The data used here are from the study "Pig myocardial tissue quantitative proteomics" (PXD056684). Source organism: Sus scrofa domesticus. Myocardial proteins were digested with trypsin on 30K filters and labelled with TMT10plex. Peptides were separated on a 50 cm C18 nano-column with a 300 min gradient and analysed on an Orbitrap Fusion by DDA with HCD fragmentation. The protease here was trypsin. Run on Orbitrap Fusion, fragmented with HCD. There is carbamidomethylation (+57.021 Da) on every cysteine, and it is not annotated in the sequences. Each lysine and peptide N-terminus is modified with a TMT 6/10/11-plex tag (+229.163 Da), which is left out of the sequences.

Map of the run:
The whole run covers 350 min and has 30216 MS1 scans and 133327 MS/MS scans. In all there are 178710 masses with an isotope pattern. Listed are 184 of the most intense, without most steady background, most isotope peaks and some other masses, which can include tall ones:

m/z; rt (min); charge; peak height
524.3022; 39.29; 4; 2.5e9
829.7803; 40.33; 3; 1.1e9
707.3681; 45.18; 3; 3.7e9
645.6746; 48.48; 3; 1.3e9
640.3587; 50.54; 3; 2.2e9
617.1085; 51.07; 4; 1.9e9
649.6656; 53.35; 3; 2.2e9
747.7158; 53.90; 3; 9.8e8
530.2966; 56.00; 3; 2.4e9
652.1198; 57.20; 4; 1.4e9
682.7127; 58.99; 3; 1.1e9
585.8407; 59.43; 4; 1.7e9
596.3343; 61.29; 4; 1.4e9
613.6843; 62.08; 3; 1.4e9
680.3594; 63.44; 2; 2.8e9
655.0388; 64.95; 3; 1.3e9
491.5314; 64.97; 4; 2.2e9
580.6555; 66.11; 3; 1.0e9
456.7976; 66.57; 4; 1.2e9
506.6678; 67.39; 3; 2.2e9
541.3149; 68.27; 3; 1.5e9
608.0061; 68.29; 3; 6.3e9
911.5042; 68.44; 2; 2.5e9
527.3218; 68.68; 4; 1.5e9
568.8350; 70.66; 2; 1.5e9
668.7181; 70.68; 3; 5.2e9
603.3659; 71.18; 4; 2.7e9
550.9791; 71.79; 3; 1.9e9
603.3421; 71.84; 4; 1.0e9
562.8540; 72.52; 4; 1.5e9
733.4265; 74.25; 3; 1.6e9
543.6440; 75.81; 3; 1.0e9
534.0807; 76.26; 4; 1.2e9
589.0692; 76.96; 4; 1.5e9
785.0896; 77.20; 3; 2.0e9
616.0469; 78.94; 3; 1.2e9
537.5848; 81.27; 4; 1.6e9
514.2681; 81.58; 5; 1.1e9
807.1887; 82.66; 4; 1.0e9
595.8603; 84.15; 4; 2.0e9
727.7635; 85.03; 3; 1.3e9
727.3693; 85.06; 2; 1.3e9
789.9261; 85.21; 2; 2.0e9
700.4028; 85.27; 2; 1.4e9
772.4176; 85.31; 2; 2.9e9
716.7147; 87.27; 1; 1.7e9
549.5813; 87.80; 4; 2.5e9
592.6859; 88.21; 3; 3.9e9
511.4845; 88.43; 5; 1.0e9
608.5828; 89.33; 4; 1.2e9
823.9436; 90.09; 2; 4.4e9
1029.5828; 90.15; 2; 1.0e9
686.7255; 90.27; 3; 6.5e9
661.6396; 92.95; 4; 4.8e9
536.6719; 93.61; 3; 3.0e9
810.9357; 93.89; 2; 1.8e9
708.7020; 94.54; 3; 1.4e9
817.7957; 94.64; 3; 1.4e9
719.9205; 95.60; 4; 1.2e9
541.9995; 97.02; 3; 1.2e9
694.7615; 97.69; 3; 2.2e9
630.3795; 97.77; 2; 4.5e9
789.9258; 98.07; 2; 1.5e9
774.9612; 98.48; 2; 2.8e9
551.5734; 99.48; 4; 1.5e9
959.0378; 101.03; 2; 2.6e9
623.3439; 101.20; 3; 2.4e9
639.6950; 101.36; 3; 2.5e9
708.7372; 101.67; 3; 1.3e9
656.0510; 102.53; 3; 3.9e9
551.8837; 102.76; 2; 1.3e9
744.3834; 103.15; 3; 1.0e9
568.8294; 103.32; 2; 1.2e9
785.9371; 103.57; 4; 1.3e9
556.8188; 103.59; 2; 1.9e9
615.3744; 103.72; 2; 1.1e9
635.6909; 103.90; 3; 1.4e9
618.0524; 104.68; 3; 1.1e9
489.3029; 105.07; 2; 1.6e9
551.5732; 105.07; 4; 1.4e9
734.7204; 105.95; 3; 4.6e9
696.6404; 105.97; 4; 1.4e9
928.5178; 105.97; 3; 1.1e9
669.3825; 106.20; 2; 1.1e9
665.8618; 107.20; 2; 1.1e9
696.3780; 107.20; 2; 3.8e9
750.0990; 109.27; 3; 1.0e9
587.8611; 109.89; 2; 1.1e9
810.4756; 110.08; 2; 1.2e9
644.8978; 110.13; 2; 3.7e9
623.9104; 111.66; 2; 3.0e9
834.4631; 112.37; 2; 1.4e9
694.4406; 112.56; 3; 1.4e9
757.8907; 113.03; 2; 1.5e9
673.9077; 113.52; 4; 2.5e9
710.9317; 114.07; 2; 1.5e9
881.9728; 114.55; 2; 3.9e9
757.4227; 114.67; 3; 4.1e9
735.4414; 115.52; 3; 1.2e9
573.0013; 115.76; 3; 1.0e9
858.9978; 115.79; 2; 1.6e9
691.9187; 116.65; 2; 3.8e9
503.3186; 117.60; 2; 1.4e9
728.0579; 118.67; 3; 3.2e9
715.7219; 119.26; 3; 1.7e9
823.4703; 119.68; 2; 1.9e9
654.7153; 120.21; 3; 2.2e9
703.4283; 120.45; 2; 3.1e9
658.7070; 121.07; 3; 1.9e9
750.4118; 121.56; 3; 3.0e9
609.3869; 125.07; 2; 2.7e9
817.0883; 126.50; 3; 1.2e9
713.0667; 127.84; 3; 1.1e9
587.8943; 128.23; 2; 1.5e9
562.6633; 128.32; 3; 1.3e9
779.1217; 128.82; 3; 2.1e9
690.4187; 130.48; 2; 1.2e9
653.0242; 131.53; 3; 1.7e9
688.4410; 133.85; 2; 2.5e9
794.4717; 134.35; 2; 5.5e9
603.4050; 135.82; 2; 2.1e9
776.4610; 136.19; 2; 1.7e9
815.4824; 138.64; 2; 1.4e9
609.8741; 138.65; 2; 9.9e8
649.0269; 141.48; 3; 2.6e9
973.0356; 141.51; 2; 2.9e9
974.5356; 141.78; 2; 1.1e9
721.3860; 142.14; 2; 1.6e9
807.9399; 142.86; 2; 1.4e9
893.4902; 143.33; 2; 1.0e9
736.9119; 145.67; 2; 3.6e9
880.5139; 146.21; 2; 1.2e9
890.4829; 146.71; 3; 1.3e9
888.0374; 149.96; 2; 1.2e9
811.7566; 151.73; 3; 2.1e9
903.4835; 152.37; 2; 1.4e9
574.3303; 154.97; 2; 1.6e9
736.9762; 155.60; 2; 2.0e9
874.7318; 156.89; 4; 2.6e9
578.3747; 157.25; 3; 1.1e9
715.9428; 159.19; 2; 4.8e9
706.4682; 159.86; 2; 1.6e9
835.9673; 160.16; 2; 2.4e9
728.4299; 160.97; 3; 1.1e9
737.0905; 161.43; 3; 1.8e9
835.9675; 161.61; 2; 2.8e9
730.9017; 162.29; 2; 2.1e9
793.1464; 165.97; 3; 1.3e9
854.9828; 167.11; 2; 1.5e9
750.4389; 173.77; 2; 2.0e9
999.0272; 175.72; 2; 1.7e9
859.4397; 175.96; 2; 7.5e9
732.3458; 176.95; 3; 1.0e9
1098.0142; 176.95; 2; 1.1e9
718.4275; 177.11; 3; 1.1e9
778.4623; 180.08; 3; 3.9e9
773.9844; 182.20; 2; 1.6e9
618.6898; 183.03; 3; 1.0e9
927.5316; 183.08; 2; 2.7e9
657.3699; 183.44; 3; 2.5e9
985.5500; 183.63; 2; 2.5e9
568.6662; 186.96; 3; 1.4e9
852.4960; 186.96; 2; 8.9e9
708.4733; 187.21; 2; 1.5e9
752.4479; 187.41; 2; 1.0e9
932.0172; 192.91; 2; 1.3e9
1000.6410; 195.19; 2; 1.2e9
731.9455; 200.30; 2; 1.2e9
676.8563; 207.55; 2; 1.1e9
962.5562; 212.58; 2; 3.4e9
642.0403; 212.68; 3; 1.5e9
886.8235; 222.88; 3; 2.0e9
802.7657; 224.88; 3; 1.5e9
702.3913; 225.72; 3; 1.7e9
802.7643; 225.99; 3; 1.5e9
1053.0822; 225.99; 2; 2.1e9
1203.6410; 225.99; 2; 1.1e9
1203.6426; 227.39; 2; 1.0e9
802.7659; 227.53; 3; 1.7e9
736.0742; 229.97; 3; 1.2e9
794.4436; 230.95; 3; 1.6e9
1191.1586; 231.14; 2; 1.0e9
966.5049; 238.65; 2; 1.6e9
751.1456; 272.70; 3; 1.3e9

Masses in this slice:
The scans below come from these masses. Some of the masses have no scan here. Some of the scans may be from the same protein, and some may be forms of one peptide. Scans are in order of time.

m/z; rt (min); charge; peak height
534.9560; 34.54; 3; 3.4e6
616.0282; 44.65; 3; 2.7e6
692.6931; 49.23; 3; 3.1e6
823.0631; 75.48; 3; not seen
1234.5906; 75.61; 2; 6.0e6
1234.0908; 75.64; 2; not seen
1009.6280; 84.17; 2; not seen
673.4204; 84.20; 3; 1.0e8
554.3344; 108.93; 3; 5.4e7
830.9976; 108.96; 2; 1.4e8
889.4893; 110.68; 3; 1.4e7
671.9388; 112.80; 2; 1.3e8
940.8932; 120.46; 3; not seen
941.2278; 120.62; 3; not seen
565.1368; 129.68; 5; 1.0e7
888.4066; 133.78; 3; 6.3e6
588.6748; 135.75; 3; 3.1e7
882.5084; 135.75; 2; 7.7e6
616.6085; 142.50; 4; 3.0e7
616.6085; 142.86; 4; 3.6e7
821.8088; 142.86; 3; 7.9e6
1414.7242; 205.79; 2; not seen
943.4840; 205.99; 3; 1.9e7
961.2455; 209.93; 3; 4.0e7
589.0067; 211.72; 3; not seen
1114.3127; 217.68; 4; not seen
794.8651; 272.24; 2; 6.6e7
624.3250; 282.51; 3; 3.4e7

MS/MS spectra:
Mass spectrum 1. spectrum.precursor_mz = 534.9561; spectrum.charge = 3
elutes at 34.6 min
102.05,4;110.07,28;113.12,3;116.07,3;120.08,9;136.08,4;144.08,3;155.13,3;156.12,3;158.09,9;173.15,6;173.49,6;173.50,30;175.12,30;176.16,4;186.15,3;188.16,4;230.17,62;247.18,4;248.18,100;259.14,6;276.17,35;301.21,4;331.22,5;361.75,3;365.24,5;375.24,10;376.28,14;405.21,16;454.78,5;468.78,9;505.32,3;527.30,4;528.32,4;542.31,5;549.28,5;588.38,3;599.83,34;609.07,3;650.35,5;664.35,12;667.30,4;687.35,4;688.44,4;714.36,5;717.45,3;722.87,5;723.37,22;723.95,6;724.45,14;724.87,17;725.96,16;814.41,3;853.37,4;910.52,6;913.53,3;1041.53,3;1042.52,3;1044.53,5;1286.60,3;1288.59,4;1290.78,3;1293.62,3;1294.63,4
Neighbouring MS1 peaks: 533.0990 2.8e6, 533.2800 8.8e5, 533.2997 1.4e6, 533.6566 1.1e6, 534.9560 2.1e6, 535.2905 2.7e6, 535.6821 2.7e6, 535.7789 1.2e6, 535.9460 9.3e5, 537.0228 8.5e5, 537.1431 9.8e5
Peaks accounted for:
175.12	y_1
276.17	y_2
405.21	y_3
667.30	y_5
853.37	y_7
468.78	b_4++
542.31	b_5++
599.83	b_6++
664.35	b_7++
158.09	y_1-NH3
259.14	y_2-NH3
365.24	a_1
102.05	Imm-E
120.08	Imm-F
136.08	Imm-Y
230.17	intact tag
Leading candidate: YKGEFDETR (very strong)
Protein: Myomesin-1 (MYOM1, A0A5G2RCH7)

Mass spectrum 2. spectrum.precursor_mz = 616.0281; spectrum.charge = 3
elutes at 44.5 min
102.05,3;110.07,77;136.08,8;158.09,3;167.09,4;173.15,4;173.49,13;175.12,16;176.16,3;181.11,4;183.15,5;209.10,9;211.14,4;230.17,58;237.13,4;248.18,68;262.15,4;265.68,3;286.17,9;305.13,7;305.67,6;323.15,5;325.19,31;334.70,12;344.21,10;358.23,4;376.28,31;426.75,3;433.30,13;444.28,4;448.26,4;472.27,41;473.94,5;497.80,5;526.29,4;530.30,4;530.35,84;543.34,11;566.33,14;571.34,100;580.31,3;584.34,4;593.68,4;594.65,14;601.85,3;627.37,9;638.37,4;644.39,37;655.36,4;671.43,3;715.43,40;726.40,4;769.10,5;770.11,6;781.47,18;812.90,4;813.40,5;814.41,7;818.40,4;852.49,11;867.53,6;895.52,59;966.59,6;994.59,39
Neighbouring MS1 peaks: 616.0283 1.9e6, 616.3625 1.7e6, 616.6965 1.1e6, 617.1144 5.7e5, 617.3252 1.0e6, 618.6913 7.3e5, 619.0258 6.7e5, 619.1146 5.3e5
Peaks accounted for:
376.28	y_1
433.30	y_2
530.35	y_3
265.68	y_3++
644.39	y_4
715.43	y_5
852.49	y_6
426.75	y_6++
638.37	y_10++
344.21	b_1
472.27	b_2
571.34	b_3
781.47	b_5
895.52	b_6
994.59	b_7
566.33	b_8++
601.85	b_9++
627.37	y_4-NH3
444.28	a_2
543.34	a_3
867.53	a_6
966.59	a_7
181.11	int(HA-CO)
183.15	int(PI-CO)
209.10	int(HA)
211.14	int(PI)
237.13	int(VH)
323.15	int(HAN)
325.19	int(QVP)
110.07	Imm-H
230.17	intact tag
Leading candidate: NQVPINVHANPGK (very strong)
Protein: Myomesin-1 (MYOM1, A0A5G2RCH7)

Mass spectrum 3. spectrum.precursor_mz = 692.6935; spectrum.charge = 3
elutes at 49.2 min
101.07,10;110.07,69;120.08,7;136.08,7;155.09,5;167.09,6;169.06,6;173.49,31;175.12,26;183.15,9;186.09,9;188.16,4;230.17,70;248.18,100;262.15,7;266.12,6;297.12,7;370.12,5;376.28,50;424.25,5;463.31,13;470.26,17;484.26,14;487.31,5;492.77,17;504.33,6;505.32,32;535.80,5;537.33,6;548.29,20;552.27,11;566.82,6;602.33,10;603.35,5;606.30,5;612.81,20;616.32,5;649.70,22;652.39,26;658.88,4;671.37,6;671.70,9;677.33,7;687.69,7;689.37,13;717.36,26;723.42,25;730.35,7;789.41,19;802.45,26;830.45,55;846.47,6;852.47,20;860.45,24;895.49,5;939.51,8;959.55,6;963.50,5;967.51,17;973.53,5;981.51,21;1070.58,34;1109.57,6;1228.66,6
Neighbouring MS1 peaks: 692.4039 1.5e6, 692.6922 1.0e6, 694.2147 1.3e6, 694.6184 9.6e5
Peaks accounted for:
376.28	y_1
505.32	y_2
652.39	y_3
723.42	y_4
852.47	y_5
981.51	y_6
1109.57	y_7
616.32	b_4
717.36	b_5
830.45	b_6
967.51	b_7
484.26	b_7++
548.29	b_8++
612.81	b_9++
677.33	b_10++
487.31	y_2-H2O
963.50	y_6-H2O
689.37	a_5
802.45	a_6
939.51	a_7
266.12	int(HQ)
101.07	Imm-Q
110.07	Imm-H
120.08	Imm-F
230.17	intact tag
Leading candidate: Q[Ammonia-loss]STSTLHQEEAFEK (moderate)
Protein: Myomesin-1 (MYOM1, A0A5G2RCH7), if the peptide is right

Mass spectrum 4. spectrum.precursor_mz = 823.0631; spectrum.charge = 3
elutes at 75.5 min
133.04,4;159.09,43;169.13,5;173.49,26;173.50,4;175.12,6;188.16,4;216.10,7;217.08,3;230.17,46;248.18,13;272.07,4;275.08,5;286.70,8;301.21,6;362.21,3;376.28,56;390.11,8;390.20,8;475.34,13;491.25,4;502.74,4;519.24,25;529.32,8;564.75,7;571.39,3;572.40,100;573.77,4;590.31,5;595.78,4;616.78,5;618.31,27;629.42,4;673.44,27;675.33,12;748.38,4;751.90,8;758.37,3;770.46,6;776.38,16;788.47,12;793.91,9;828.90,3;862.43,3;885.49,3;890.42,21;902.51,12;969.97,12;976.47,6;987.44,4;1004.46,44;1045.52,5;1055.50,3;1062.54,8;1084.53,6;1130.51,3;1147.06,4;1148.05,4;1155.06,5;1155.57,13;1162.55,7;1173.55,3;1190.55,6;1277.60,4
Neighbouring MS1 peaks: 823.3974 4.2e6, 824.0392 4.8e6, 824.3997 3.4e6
Peaks accounted for:
376.28	y_1
475.34	y_2
572.40	y_3
286.70	y_3++
673.44	y_4
788.47	y_5
902.51	y_6
1062.54	y_7
390.20	b_1
519.24	b_2
618.31	b_3
675.33	b_4
776.38	b_5
890.42	b_6
1004.46	b_7
1190.55	b_8
770.46	y_5-H2O
885.49	y_6-NH3
1045.52	y_7-NH3
758.37	b_5-H2O
987.44	b_7-NH3
362.21	a_1
491.25	a_2
590.31	a_3
748.38	a_5
862.43	a_6
976.47	a_7
1162.55	a_8
216.10	int(TN)
217.08	int(DT)
275.08	int(CN)
390.11	int(CND)
133.04	Imm-C(cam)
159.09	Imm-W
230.17	intact tag
Leading candidate: CEVGTNNWSQCNDTPVK (very strong)
Protein: Myomesin-1 (MYOM1, A0A5G2RCH7)

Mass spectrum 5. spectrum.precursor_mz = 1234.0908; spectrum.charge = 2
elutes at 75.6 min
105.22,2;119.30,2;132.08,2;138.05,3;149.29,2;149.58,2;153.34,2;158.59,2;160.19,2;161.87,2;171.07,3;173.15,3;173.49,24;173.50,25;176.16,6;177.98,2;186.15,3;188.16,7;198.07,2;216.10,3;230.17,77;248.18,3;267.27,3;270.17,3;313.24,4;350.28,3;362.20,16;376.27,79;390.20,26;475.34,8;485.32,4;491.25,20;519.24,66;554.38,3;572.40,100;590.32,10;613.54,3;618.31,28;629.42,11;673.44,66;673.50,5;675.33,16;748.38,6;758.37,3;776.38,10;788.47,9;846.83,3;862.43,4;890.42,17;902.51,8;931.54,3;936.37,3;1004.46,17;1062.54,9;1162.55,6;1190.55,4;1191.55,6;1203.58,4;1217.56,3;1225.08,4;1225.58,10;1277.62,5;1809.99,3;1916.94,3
Same neutral mass as scan 4, in a different charge state and at about the same time. Recurring here: scan 4's b_8, y_1, y_2, y_3, y_4, y_5, y_6 and y_7.
Peaks accounted for:
376.27	y_1
475.34	y_2
572.40	y_3
673.44	y_4
788.47	y_5
902.51	y_6
1062.54	y_7
1277.62	y_9
390.20	b_1
519.24	b_2
618.31	b_3
675.33	b_4
776.38	b_5
890.42	b_6
1004.46	b_7
1190.55	b_8
554.38	y_3-H2O
758.37	b_5-H2O
362.20	a_1
491.25	a_2
590.32	a_3
748.38	a_5
862.43	a_6
1162.55	a_8
1225.08	parent-H2O++
1225.58	parent-NH3++
216.10	int(TN)
230.17	intact tag
Leading candidate: CEVGTNNWSQCNDTPVK (very strong)
Protein: Myomesin-1 (MYOM1, A0A5G2RCH7)

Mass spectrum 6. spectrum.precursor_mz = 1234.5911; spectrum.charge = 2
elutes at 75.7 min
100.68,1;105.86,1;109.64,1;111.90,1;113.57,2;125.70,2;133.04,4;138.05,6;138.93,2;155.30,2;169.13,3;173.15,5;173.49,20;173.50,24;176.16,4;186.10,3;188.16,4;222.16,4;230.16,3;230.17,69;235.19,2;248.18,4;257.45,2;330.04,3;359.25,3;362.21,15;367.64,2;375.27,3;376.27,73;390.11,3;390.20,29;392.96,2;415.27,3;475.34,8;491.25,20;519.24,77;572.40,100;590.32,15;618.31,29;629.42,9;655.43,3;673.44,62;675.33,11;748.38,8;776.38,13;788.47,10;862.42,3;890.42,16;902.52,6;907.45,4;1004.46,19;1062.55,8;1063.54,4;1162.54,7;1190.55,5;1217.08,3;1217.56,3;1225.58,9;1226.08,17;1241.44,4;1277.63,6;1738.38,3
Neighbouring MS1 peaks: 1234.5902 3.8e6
Peaks accounted for:
376.27	y_1
475.34	y_2
572.40	y_3
673.44	y_4
788.47	y_5
902.52	y_6
1062.55	y_7
1277.63	y_9
390.20	b_1
519.24	b_2
618.31	b_3
675.33	b_4
776.38	b_5
890.42	b_6
1004.46	b_7
1190.55	b_8
359.25	y_1-NH3
655.43	y_4-H2O
362.21	a_1
491.25	a_2
590.32	a_3
748.38	a_5
862.42	a_6
1162.54	a_8
1225.58	parent-NH3++
390.11	int(CND)
133.04	Imm-C(cam)
230.17	intact tag
1226.08	parent-NH3++ isotope
Leading candidate: CEVGTNNWSQCNDTPVK at M+1 (very strong)
Protein: Myomesin-1 (MYOM1, A0A5G2RCH7)

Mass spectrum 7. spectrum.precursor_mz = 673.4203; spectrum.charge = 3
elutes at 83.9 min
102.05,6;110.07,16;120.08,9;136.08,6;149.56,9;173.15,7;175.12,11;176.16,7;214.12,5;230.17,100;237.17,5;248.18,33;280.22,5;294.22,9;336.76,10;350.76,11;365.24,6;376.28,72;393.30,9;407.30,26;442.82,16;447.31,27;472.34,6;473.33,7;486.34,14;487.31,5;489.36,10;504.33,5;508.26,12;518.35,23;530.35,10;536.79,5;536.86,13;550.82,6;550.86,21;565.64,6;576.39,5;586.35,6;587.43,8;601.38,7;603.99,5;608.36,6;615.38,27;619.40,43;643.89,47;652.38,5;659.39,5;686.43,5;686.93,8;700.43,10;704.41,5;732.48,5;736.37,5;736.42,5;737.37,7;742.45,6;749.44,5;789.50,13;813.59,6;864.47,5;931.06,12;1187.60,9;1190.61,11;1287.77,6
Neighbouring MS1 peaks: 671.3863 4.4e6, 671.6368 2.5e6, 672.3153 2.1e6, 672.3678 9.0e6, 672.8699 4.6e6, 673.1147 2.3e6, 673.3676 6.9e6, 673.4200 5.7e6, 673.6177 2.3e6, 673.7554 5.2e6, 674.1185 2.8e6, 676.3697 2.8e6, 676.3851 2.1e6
Peaks accounted for:
376.28	y_1
447.31	y_2
518.35	y_3
619.40	y_4
732.48	y_5
789.50	y_6
587.43	b_1
294.22	b_1++
350.76	b_2++
813.59	b_3
407.30	b_3++
442.82	b_4++
486.34	b_5++
550.86	b_6++
615.38	b_7++
643.89	b_8++
700.43	b_9++
601.38	y_4-H2O
102.05	Imm-E
230.17	intact tag
Leading candidate: KLLASEEGITAAK (very strong)
Protein: Myomesin-1 (MYOM1, A0A5G2RCH7)

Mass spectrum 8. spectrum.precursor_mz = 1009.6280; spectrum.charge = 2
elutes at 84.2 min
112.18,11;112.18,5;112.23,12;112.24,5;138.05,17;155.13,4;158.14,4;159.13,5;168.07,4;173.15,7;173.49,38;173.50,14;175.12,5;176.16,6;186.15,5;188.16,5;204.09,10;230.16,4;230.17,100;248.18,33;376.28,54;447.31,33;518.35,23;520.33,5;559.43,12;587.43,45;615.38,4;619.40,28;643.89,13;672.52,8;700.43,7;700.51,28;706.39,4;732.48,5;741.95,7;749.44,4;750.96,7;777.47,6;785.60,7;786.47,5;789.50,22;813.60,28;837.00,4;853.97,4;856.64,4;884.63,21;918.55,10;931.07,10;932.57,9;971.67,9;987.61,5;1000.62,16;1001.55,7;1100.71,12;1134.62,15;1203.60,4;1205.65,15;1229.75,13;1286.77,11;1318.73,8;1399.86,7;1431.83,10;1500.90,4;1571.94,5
The same neutral mass as scan 7, in a different charge state and at about the same time. The peaks in common include that scan's b_8++, b_9++, y_1, y_2, y_3, y_4, y_5 and y_6.
Peaks accounted for:
376.28	y_1
447.31	y_2
518.35	y_3
619.40	y_4
732.48	y_5
789.50	y_6
918.55	y_7
1134.62	y_9
1205.65	y_10
1318.73	y_11
1431.83	y_12
587.43	b_1
700.51	b_2
813.60	b_3
884.63	b_4
971.67	b_5
1100.71	b_6
1229.75	b_7
615.38	b_7++
1286.77	b_8
643.89	b_8++
1399.86	b_9
700.43	b_9++
1500.90	b_10
750.96	b_10++
1571.94	b_11
786.47	b_11++
741.95	b_10-H2O++
777.47	b_11-H2O++
559.43	a_1
672.52	a_2
785.60	a_3
856.64	a_4
1000.62	parent-H2O++
230.17	intact tag
Leading candidate: KLLASEEGITAAK (very strong)
Protein: Myomesin-1 (MYOM1, A0A5G2RCH7)

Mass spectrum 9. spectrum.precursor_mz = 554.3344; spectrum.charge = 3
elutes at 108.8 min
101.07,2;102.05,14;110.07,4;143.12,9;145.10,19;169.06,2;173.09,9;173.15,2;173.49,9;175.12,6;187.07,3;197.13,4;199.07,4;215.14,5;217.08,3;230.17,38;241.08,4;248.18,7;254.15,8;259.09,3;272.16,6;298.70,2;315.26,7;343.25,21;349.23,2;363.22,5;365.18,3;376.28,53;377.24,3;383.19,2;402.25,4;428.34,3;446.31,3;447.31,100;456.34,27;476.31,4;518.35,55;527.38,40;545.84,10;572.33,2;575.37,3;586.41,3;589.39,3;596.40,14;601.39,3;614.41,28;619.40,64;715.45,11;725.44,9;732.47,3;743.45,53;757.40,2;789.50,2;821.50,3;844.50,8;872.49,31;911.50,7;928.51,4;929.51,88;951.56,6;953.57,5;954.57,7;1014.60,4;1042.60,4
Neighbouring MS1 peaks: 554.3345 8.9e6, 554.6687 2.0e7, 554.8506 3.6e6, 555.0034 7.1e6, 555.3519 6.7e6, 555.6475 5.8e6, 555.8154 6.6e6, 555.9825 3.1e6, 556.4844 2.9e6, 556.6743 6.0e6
Against scan 7, this peptide measures about 357.26 Da lighter. Shared peaks include that scan's y_1, y_2, y_3, y_4 and y_6. Shifted by that mass: that scan's b_3 to 456.34 (b_2 here).
Peaks accounted for:
376.28	y_1
447.31	y_2
518.35	y_3
619.40	y_4
789.50	y_6
343.25	b_1
456.34	b_2
527.38	b_3
614.41	b_4
743.45	b_5
872.49	b_6
929.51	b_7
1042.60	b_8
601.39	y_4-H2O
715.45	y_5-NH3
596.40	b_4-H2O
725.44	b_5-H2O
911.50	b_7-H2O
315.26	a_1
428.34	a_2
586.41	a_4
844.50	a_6
1014.60	a_8
145.10	int(TA-CO)
169.06	int(EG-H2O)
173.09	int(TA)
187.07	int(EG)
197.13	int(IT-H2O)
199.07	int(SE-H2O)
215.14	int(IT)
217.08	int(SE)
241.08	int(EE-H2O)
254.15	int(LAS-H2O)
259.09	int(EE)
272.16	int(LAS)
102.05	Imm-E
230.17	intact tag
Leading candidate: LLASEEGITAAK (very strong)
Protein: Myomesin-1 (MYOM1, A0A5G2RCH7)

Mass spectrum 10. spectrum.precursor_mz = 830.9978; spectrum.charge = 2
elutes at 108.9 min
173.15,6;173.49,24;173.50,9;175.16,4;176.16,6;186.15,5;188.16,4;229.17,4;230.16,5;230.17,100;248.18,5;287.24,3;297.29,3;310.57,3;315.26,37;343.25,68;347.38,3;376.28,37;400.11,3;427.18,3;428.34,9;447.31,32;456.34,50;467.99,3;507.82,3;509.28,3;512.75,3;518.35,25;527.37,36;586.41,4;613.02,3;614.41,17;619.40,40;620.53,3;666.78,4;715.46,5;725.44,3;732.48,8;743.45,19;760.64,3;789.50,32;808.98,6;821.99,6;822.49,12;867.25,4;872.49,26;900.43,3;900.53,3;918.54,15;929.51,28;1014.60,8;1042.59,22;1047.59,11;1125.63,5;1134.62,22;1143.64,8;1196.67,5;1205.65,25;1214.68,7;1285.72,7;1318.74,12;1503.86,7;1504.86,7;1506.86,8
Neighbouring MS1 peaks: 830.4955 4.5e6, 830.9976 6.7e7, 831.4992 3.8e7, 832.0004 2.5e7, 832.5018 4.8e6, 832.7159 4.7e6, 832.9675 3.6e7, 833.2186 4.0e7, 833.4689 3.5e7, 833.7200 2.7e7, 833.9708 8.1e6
Same neutral mass as scan 9, at another charge and at about the same time. The peaks in common include that scan's b_6, b_7, b_8, y_1, y_2, y_3, y_4 and y_6.
Peaks accounted for:
376.28	y_1
447.31	y_2
518.35	y_3
619.40	y_4
732.48	y_5
789.50	y_6
918.54	y_7
1047.59	y_8
1134.62	y_9
1205.65	y_10
1318.74	y_11
343.25	b_1
456.34	b_2
527.37	b_3
614.41	b_4
743.45	b_5
872.49	b_6
929.51	b_7
1042.59	b_8
1143.64	b_9
1214.68	b_10
1285.72	b_11
715.46	y_5-NH3
900.53	y_7-H2O
725.44	b_5-H2O
1125.63	b_9-H2O
1196.67	b_10-H2O
315.26	a_1
428.34	a_2
586.41	a_4
1014.60	a_8
821.99	parent-H2O++
230.17	intact tag
822.49	parent-H2O++ isotope
Leading candidate: LLASEEGITAAK (very strong)
Protein: Myomesin-1 (MYOM1, A0A5G2RCH7)

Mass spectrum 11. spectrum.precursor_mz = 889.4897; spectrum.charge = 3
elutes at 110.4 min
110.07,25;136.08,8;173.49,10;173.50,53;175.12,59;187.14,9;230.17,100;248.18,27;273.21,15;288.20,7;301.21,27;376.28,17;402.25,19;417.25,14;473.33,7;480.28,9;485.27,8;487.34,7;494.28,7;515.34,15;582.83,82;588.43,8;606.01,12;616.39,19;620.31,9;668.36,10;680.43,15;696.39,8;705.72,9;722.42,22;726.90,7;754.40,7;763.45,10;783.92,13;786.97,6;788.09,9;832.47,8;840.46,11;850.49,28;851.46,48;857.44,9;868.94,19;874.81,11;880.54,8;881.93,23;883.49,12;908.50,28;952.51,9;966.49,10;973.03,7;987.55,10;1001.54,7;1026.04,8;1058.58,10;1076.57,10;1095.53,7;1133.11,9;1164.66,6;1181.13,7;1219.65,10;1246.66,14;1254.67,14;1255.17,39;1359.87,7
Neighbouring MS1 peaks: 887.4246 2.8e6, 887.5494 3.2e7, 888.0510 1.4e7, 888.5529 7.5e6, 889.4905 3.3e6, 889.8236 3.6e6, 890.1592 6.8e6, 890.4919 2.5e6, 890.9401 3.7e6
Peaks accounted for:
175.12	y_1
288.20	y_2
722.42	y_6
851.46	y_7
966.49	y_8
1095.53	y_9
726.90	y_10++
783.92	y_11++
840.46	y_12++
952.51	y_14++
1026.04	y_15++
1076.57	y_16++
1133.11	y_17++
301.21	b_1
402.25	b_2
515.34	b_3
616.39	b_4
763.45	b_5
850.49	b_6
987.55	b_7
494.28	b_7++
908.50	b_12++
973.03	b_13++
1001.54	b_14++
832.47	b_6-H2O
485.27	b_7-H2O++
1181.13	b_17-H2O++
273.21	a_1
487.34	a_3
883.49	parent-H2O+++
110.07	Imm-H
136.08	Imm-Y
230.17	intact tag
Leading candidate: ATLTFSHLNKEDEGLYTIR (very strong)
Protein: Myomesin-1 (MYOM1, A0A5G2RCH7)

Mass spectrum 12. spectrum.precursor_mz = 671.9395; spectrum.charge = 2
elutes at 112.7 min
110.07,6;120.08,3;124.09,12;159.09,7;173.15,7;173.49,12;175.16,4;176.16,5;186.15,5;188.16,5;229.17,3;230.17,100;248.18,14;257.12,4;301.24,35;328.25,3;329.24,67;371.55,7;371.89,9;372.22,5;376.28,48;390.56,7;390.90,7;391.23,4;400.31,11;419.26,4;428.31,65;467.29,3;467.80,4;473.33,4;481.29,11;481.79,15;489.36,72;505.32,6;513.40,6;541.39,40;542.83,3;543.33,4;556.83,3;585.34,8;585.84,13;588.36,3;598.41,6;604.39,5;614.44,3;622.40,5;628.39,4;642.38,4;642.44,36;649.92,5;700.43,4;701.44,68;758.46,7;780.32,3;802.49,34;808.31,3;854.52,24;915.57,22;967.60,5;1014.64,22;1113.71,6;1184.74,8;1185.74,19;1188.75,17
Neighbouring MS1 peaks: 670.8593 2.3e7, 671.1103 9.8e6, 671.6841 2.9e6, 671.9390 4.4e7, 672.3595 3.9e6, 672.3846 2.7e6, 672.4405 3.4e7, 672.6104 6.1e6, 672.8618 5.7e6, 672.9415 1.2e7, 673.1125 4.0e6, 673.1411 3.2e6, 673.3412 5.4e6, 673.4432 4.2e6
Peaks accounted for:
376.28	y_1
489.36	y_2
604.39	y_3
701.44	y_4
802.49	y_5
915.57	y_6
1014.64	y_7
329.24	b_1
428.31	b_2
541.39	b_3
642.44	b_4
854.52	b_6
967.60	b_7
301.24	a_1
400.31	a_2
513.40	a_3
614.44	a_4
230.17	intact tag
Leading candidate: VVITPDIK (very strong)
Protein: Myomesin-1 (MYOM1, A0A5G2RCH7)

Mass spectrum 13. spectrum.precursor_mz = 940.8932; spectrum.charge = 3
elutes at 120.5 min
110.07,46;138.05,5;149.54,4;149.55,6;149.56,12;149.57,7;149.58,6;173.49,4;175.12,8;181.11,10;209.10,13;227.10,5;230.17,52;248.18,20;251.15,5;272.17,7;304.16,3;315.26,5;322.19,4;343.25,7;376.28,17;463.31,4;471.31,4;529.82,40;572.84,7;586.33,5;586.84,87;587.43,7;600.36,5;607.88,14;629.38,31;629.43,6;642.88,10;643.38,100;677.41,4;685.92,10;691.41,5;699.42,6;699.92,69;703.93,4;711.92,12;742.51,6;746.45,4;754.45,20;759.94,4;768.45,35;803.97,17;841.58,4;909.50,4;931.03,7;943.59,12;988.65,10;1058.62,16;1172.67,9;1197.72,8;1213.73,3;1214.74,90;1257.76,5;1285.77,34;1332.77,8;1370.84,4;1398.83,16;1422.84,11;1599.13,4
Peaks accounted for:
175.12	y_1
272.17	y_2
629.43	y_3
742.51	y_4
841.58	y_5
988.65	y_6
1214.74	y_8
607.88	y_8++
1422.84	y_10
711.92	y_10++
587.43	b_1
1058.62	b_5
529.82	b_5++
1172.67	b_6
586.84	b_6++
643.38	b_7++
1398.83	b_8
699.92	b_8++
768.45	b_9++
803.97	b_10++
1197.72	y_8-NH3
931.03	y_14-NH3++
691.41	b_8-NH3++
759.94	b_9-NH3++
1370.84	a_8
181.11	int(HA-CO)
209.10	int(HA)
227.10	int(PE)
251.15	int(LH)
322.19	int(LHA)
943.59	int(PEFVIK)
110.07	Imm-H
230.17	intact tag
Leading candidate: KLNEDNLLHAPEFVIKPR (very strong)
Protein: Myomesin-1 (MYOM1, A0A5G2RCH7)

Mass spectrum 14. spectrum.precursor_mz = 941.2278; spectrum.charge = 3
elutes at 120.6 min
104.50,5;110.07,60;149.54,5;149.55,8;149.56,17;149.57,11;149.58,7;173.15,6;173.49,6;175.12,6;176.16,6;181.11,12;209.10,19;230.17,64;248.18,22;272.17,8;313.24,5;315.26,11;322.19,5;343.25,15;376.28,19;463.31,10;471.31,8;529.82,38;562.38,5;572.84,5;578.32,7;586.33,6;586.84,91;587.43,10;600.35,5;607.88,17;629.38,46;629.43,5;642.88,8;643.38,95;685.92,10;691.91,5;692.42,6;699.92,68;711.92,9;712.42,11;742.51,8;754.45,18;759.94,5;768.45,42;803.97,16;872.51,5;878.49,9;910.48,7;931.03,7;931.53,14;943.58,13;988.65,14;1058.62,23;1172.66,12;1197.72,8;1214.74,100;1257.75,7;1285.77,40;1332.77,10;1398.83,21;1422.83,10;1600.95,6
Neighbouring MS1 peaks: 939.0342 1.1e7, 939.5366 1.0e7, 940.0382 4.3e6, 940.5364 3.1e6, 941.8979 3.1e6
Peaks accounted for:
175.12	y_1
272.17	y_2
629.43	y_3
742.51	y_4
988.65	y_6
1214.74	y_8
607.88	y_8++
1422.83	y_10
711.92	y_10++
587.43	b_1
1058.62	b_5
529.82	b_5++
1172.66	b_6
586.84	b_6++
643.38	b_7++
1398.83	b_8
699.92	b_8++
768.45	b_9++
803.97	b_10++
1197.72	y_8-NH3
931.03	y_14-NH3++
578.32	b_6-NH3++
759.94	b_9-NH3++
181.11	int(HA-CO)
209.10	int(HA)
322.19	int(LHA)
943.58	int(PEFVIK)
110.07	Imm-H
230.17	intact tag
712.42	y_10++ isotope
931.53	y_14-NH3++ isotope
Leading candidate: KLNEDNLLHAPEFVIKPR at M+1 (very strong)
Protein: Myomesin-1 (MYOM1, A0A5G2RCH7)

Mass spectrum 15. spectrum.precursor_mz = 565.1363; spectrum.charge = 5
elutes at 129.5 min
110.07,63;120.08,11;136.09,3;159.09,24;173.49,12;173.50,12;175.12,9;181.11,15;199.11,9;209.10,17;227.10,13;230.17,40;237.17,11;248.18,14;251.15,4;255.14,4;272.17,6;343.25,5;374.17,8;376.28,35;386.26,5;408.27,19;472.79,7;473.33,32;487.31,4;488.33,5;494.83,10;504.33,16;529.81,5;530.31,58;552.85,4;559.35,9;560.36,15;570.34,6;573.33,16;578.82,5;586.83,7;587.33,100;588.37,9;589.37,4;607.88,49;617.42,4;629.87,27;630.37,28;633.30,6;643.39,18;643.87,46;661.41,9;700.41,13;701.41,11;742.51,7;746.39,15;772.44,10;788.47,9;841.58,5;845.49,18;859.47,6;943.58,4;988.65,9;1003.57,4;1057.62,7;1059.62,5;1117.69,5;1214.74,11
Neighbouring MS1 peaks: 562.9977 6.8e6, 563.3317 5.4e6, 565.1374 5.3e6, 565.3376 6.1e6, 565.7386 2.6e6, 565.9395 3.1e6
Compared with scan 13, the neutral mass is about 0.99 Da heavier. Recurring here: scan 13's y_1, y_2, y_4, y_5, y_6, y_8 and y_8++. Shifted by that mass, divided by the ion's charge: scan 13's b_5++ to 530.31, b_6++ to 587.33, b_7++ to 643.87, b_8++ to 700.41.
Peaks accounted for:
175.12	y_1
272.17	y_2
742.51	y_4
841.58	y_5
988.65	y_6
494.83	y_6++
1117.69	y_7
559.35	y_7++
1214.74	y_8
607.88	y_8++
643.39	y_9++
408.27	b_3++
472.79	b_4++
530.31	b_5++
587.33	b_6++
643.87	b_7++
700.41	b_8++
255.14	y_2-NH3
578.82	b_6-NH3++
181.11	int(HA-CO)
199.11	int(PE-CO)
209.10	int(HA)
227.10	int(PE)
251.15	int(LH)
374.17	int(PEF)
943.58	int(PEFVIK)
110.07	Imm-H
120.08	Imm-F
230.17	intact tag
Leading candidate: KLN[Deamidated]EDNLLHAPEFVIKPR (very strong)
Protein: Myomesin-1 (MYOM1, A0A5G2RCH7)

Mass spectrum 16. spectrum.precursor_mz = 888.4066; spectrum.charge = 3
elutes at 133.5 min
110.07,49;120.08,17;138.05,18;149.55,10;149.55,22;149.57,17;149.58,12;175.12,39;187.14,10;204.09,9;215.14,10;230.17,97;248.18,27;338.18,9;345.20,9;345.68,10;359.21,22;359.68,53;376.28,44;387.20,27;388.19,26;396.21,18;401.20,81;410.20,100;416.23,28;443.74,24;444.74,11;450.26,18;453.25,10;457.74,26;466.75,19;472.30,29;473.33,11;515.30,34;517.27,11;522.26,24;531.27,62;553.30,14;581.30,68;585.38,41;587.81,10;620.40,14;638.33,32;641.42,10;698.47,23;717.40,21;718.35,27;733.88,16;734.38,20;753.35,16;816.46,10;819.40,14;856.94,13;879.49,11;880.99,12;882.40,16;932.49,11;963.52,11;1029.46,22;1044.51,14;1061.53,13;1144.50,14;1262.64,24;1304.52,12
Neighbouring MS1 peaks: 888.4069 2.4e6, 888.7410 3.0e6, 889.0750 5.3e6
Peaks accounted for:
175.12	y_1
338.18	y_2
638.33	y_5
753.35	y_6
882.40	y_7
1029.46	y_8
1144.50	y_9
1304.52	y_10
450.26	b_2
581.30	b_3
718.35	b_4
359.68	b_4++
819.40	b_5
410.20	b_5++
932.49	b_6
466.75	b_6++
1061.53	b_7
531.27	b_7++
587.81	b_8++
401.20	b_5-H2O++
457.74	b_6-H2O++
522.26	b_7-H2O++
553.30	a_3
187.14	int(TL-CO)
215.14	int(TL)
110.07	Imm-H
120.08	Imm-F
230.17	intact tag
Leading candidate: YGMHTLEINACDFEDTAQYR (very strong)
Protein: Myomesin-1 (MYOM1, A0A5G2RCH7)

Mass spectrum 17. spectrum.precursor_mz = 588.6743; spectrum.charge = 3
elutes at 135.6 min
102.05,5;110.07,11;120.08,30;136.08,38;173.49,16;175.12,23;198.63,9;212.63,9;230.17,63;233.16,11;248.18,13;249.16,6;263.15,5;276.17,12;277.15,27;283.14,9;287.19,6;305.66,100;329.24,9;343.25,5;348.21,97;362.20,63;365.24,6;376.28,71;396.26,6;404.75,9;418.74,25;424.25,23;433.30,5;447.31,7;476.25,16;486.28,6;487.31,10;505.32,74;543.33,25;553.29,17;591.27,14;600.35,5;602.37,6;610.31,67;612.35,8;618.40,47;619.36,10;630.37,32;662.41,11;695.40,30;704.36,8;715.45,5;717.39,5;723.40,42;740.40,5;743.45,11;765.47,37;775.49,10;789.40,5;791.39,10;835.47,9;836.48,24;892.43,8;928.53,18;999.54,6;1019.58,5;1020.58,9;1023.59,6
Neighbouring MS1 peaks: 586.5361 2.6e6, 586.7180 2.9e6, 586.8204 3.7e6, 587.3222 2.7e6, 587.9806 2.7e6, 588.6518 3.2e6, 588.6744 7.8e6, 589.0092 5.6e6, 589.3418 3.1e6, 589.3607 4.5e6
Peaks accounted for:
376.28	y_1
505.32	y_2
618.40	y_3
765.47	y_4
928.53	y_5
287.19	b_1
424.25	b_2
212.63	b_2++
553.29	b_3
277.15	b_3++
610.31	b_4
305.66	b_4++
723.40	b_5
362.20	b_5++
836.48	b_6
418.74	b_6++
999.54	b_7
487.31	y_2-H2O
396.26	a_2
695.40	a_5
102.05	Imm-E
110.07	Imm-H
120.08	Imm-F
136.08	Imm-Y
230.17	intact tag
Leading candidate: GHEGILYFIEK (very strong)
Protein: Myomesin-1 (MYOM1, A0A5G2RCH7)
Likely co-fragmented peptide: VVDSLQTSLDAETR/3 at m/z 588.32, with y_1 175.12, y_2 276.17, y_4 476.25, b_3 543.33, y_5 591.27, b_4 630.37, y_6 704.36, b_5 743.45, y_7 791.39, y_8 892.43

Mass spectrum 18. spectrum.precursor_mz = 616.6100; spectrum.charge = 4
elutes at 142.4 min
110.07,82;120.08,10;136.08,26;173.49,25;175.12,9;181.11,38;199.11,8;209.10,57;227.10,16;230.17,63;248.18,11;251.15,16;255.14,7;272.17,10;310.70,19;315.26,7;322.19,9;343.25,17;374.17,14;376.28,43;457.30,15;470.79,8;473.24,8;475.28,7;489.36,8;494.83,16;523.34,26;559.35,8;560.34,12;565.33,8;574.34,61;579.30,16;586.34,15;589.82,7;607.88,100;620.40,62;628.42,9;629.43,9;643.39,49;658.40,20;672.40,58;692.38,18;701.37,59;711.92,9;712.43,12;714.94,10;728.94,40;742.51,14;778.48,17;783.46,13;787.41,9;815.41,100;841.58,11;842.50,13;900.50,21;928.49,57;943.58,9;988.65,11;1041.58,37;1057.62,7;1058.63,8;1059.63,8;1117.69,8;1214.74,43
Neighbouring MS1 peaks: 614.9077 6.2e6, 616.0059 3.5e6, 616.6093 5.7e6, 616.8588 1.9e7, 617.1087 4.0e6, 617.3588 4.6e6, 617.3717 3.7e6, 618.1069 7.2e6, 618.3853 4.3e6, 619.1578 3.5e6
Compared with scan 13, this peptide measures about 357.25 Da lighter. The peaks in common include scan 13's y_2, y_3, y_4, y_5, y_6, y_8, y_8++ and y_10++. Moved by the same mass, divided by the ion's charge: scan 13's b_5 to 701.37 (b_4 here), b_6 to 815.41 (b_5 here), b_8 to 1041.58 (b_7 here), b_9++ to 589.82 (b_8++ here).
Peaks accounted for:
175.12	y_1
272.17	y_2
629.43	y_3
742.51	y_4
841.58	y_5
988.65	y_6
494.83	y_6++
1117.69	y_7
559.35	y_7++
1214.74	y_8
607.88	y_8++
643.39	y_9++
711.92	y_10++
343.25	b_1
457.30	b_2
586.34	b_3
701.37	b_4
815.41	b_5
928.49	b_6
1041.58	b_7
589.82	b_8++
255.14	y_2-NH3
315.26	a_1
787.41	a_5
900.50	a_6
181.11	int(HA-CO)
199.11	int(PE-CO)
209.10	int(HA)
227.10	int(PE)
251.15	int(LH)
322.19	int(LHA)
374.17	int(PEF)
943.58	int(PEFVIK)
110.07	Imm-H
120.08	Imm-F
230.17	intact tag
712.43	y_10++ isotope
Leading candidate: LNEDNLLHAPEFVIKPR (very strong)
Protein: Myomesin-1 (MYOM1, A0A5G2RCH7)

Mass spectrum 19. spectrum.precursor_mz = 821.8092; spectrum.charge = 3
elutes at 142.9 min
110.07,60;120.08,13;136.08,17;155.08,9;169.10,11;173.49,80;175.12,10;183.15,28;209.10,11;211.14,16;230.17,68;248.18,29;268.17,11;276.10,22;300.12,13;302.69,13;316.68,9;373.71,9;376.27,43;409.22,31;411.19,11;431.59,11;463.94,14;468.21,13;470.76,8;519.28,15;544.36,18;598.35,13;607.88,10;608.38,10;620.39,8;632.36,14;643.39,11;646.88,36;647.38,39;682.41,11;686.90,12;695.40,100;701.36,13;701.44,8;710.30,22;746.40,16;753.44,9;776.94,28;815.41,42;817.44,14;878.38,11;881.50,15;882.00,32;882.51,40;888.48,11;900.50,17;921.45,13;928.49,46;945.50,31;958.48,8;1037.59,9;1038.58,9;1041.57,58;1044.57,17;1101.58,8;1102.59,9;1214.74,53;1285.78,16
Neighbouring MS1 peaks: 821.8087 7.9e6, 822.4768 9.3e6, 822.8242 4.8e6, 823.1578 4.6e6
The same neutral mass as scan 18, in a different charge state and at about the same time. Shared peaks include scan 18's b_4, b_5, b_6, b_7, y_1, y_8, y_8++ and y_9++.
Peaks accounted for:
175.12	y_1
1214.74	y_8
607.88	y_8++
1285.78	y_9
643.39	y_9++
701.36	b_4
815.41	b_5
928.49	b_6
1041.57	b_7
900.50	a_6
110.07	Imm-H
120.08	Imm-F
230.17	intact tag
608.38	y_8++ isotope
Leading candidate: LNEDNLLHAPEFVIKPR (strong)
Protein: Myomesin-1 (MYOM1, A0A5G2RCH7)

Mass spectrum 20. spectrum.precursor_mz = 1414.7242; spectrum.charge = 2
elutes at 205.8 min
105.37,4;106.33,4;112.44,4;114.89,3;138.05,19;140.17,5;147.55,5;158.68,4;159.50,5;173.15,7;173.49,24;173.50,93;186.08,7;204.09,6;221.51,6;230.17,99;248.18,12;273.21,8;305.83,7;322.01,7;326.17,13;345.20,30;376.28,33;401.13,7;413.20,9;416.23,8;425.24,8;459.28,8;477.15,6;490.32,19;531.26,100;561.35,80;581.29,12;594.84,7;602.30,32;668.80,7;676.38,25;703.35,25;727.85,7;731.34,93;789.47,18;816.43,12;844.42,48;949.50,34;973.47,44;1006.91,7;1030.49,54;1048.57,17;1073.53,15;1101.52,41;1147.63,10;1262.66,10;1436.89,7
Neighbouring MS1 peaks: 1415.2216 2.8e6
Peaks accounted for:
376.28	y_1
490.32	y_2
561.35	y_3
676.38	y_4
789.47	y_5
949.50	y_6
1048.57	y_7
1147.63	y_8
1262.66	y_9
345.20	b_1
416.23	b_2
531.26	b_3
602.30	b_4
731.34	b_5
844.42	b_6
973.47	b_7
1030.49	b_8
1101.52	b_9
703.35	a_5
816.43	a_6
1073.53	a_9
326.17	int(PLD)
413.20	int(SPLD)
425.24	int(PLDV)
581.29	int(PASPLD)
230.17	intact tag
Leading candidate: DADAEIEGAPASPLDVVCLDANK (very strong)
Protein: Myomesin-1 (MYOM1, A0A5G2RCH7)

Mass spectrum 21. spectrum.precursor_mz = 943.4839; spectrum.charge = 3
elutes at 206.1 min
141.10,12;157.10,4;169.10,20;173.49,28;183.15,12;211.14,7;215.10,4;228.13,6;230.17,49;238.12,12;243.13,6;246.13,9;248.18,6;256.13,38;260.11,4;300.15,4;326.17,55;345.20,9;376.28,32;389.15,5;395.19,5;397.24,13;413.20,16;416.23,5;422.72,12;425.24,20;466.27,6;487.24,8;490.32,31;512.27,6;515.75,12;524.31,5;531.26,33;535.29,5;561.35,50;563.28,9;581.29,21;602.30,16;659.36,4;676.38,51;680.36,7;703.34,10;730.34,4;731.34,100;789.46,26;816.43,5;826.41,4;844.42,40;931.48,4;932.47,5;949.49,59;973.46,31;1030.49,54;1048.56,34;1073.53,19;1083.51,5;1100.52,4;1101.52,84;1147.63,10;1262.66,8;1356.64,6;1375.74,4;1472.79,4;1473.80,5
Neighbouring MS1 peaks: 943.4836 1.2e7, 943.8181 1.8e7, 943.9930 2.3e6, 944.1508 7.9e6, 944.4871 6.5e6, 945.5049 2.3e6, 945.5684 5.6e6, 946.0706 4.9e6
Same neutral mass as scan 20, in a different charge state and at about the same time. Shared peaks include that scan's y_2, y_3, y_4, y_5, y_6, y_7, y_8 and y_9.
Peaks accounted for:
376.28	y_1
490.32	y_2
561.35	y_3
676.38	y_4
789.46	y_5
949.49	y_6
1048.56	y_7
1147.63	y_8
1262.66	y_9
1375.74	y_10
1472.79	y_11
345.20	b_1
416.23	b_2
531.26	b_3
602.30	b_4
731.34	b_5
844.42	b_6
973.46	b_7
1030.49	b_8
1101.52	b_9
1356.64	b_12
659.36	y_4-NH3
931.48	y_6-H2O
932.47	y_6-NH3
826.41	b_6-H2O
1083.51	b_9-H2O
703.34	a_5
816.43	a_6
1073.53	a_9
141.10	int(AP-CO)
169.10	int(AP)
183.15	int(PL-CO)
211.14	int(PL)
215.10	int(DV)
238.12	int(PAS-H2O)
243.13	int(EI)
256.13	int(PAS)
260.11	int(VC)
300.15	int(IEG)
326.17	int(PLD)
389.15	int(CLD)
413.20	int(SPLD)
425.24	int(PLDV)
466.27	int(PASPL)
524.31	int(PLDVV)
581.29	int(PASPLD)
230.17	intact tag
1473.80	y_11 isotope
Leading candidate: DADAEIEGAPASPLDVVCLDANK (very strong)
Protein: Myomesin-1 (MYOM1, A0A5G2RCH7)

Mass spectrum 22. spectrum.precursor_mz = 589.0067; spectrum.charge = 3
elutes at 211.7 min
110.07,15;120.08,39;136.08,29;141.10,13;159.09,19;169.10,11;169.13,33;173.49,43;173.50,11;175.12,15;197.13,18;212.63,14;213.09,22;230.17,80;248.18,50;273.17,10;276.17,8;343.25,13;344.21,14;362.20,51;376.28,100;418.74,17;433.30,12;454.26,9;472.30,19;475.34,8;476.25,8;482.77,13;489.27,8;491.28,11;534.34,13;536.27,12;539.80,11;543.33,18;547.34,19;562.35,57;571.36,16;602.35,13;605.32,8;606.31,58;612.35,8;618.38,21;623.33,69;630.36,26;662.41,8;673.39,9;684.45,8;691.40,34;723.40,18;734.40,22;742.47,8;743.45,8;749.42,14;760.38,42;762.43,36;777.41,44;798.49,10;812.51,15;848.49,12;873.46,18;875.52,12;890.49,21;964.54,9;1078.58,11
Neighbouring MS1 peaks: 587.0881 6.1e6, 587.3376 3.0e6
Peaks accounted for:
376.28	y_1
212.63	b_2++
723.40	b_5
362.20	b_5++
418.74	b_6++
110.07	Imm-H
120.08	Imm-F
136.08	Imm-Y
230.17	intact tag
Leading candidate: GHEGILYFIEK at M+1 (strong)
Protein: Myomesin-1 (MYOM1, A0A5G2RCH7)

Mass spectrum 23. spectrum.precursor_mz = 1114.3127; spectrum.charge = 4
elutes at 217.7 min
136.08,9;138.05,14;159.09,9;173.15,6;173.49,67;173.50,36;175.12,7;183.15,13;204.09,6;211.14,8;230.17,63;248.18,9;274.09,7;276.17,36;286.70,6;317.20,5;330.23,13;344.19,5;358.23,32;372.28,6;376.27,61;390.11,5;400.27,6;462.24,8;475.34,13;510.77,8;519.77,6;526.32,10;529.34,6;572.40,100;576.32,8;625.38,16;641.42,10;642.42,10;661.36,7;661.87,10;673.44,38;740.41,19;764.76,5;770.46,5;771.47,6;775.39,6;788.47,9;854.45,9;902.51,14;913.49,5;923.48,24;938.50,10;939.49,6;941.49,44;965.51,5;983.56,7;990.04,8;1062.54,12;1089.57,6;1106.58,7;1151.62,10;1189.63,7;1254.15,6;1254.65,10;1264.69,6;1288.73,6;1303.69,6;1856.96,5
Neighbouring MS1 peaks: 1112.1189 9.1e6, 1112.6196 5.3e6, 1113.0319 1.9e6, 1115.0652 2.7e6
Compared with scan 4, the neutral mass is about 1987.05 Da heavier. Shared peaks include scan 4's y_1, y_2, y_3, y_3++, y_4, y_5, y_6 and y_7.
Peaks accounted for:
376.27	y_1
475.34	y_2
572.40	y_3
286.70	y_3++
673.44	y_4
788.47	y_5
902.51	y_6
1062.54	y_7
358.23	b_1
526.32	b_3
625.38	b_4
740.41	b_5
854.45	b_7
941.49	b_8
1151.62	b_10
770.46	y_5-H2O
923.48	b_8-H2O
330.23	a_1
913.49	a_8
183.15	int(PI-CO)
211.14	int(PI)
390.11	int(CND)
136.08	Imm-Y
159.09	Imm-W
230.17	intact tag
Leading candidate: QPAVDGGSPILGYFIDKCEVGTNNWSQCNDTPVK (strong)
Protein: Myomesin-1 (MYOM1, A0A5G2RCH7)

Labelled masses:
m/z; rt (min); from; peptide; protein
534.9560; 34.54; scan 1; YKGEFDETR; MYOM1
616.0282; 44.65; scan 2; NQVPINVHANPGK; MYOM1
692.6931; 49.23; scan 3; Q[Ammonia-loss]STSTLHQEEAFEK (uncertain); MYOM1, if the peptide is right
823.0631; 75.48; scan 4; CEVGTNNWSQCNDTPVK; MYOM1
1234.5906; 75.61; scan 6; CEVGTNNWSQCNDTPVK at M+1; MYOM1
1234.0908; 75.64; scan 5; CEVGTNNWSQCNDTPVK; MYOM1
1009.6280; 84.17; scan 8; KLLASEEGITAAK; MYOM1
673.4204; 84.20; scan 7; KLLASEEGITAAK; MYOM1
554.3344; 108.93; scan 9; LLASEEGITAAK; MYOM1
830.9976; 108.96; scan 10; LLASEEGITAAK; MYOM1
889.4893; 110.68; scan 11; ATLTFSHLNKEDEGLYTIR; MYOM1
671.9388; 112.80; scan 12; VVITPDIK; MYOM1
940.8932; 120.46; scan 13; KLNEDNLLHAPEFVIKPR; MYOM1
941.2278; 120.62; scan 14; KLNEDNLLHAPEFVIKPR at M+1; MYOM1
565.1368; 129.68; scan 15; KLN[Deamidated]EDNLLHAPEFVIKPR; MYOM1
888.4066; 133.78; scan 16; YGMHTLEINACDFEDTAQYR; MYOM1
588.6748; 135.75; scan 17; GHEGILYFIEK; MYOM1
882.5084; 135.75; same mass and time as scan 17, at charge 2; GHEGILYFIEK; MYOM1
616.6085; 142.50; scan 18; LNEDNLLHAPEFVIKPR; MYOM1
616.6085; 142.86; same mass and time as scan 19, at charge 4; LNEDNLLHAPEFVIKPR; MYOM1
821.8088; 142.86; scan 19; LNEDNLLHAPEFVIKPR; MYOM1
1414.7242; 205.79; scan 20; DADAEIEGAPASPLDVVCLDANK; MYOM1
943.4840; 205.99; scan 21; DADAEIEGAPASPLDVVCLDANK; MYOM1
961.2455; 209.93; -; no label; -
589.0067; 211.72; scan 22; GHEGILYFIEK at M+1; MYOM1
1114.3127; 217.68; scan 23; QPAVDGGSPILGYFIDKCEVGTNNWSQCNDTPVK; MYOM1
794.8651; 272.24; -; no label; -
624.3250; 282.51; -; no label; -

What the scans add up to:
- Scans 1, 2, 4, 5, 6, 7, 8, 9, 10, 11, 12, 13, 14, 15, 16, 17, 18, 19, 20, 21, 22 and 23: 13 peptides of Myomesin-1 (MYOM1, A0A5G2RCH7). These scans cover residues 174-186, 235-252, 281-293, 300-319, 340-348, 396-403, 433-451, 469-491, 500-533 and 632-642 of its 1559 residues. Scan 3 may belong here too.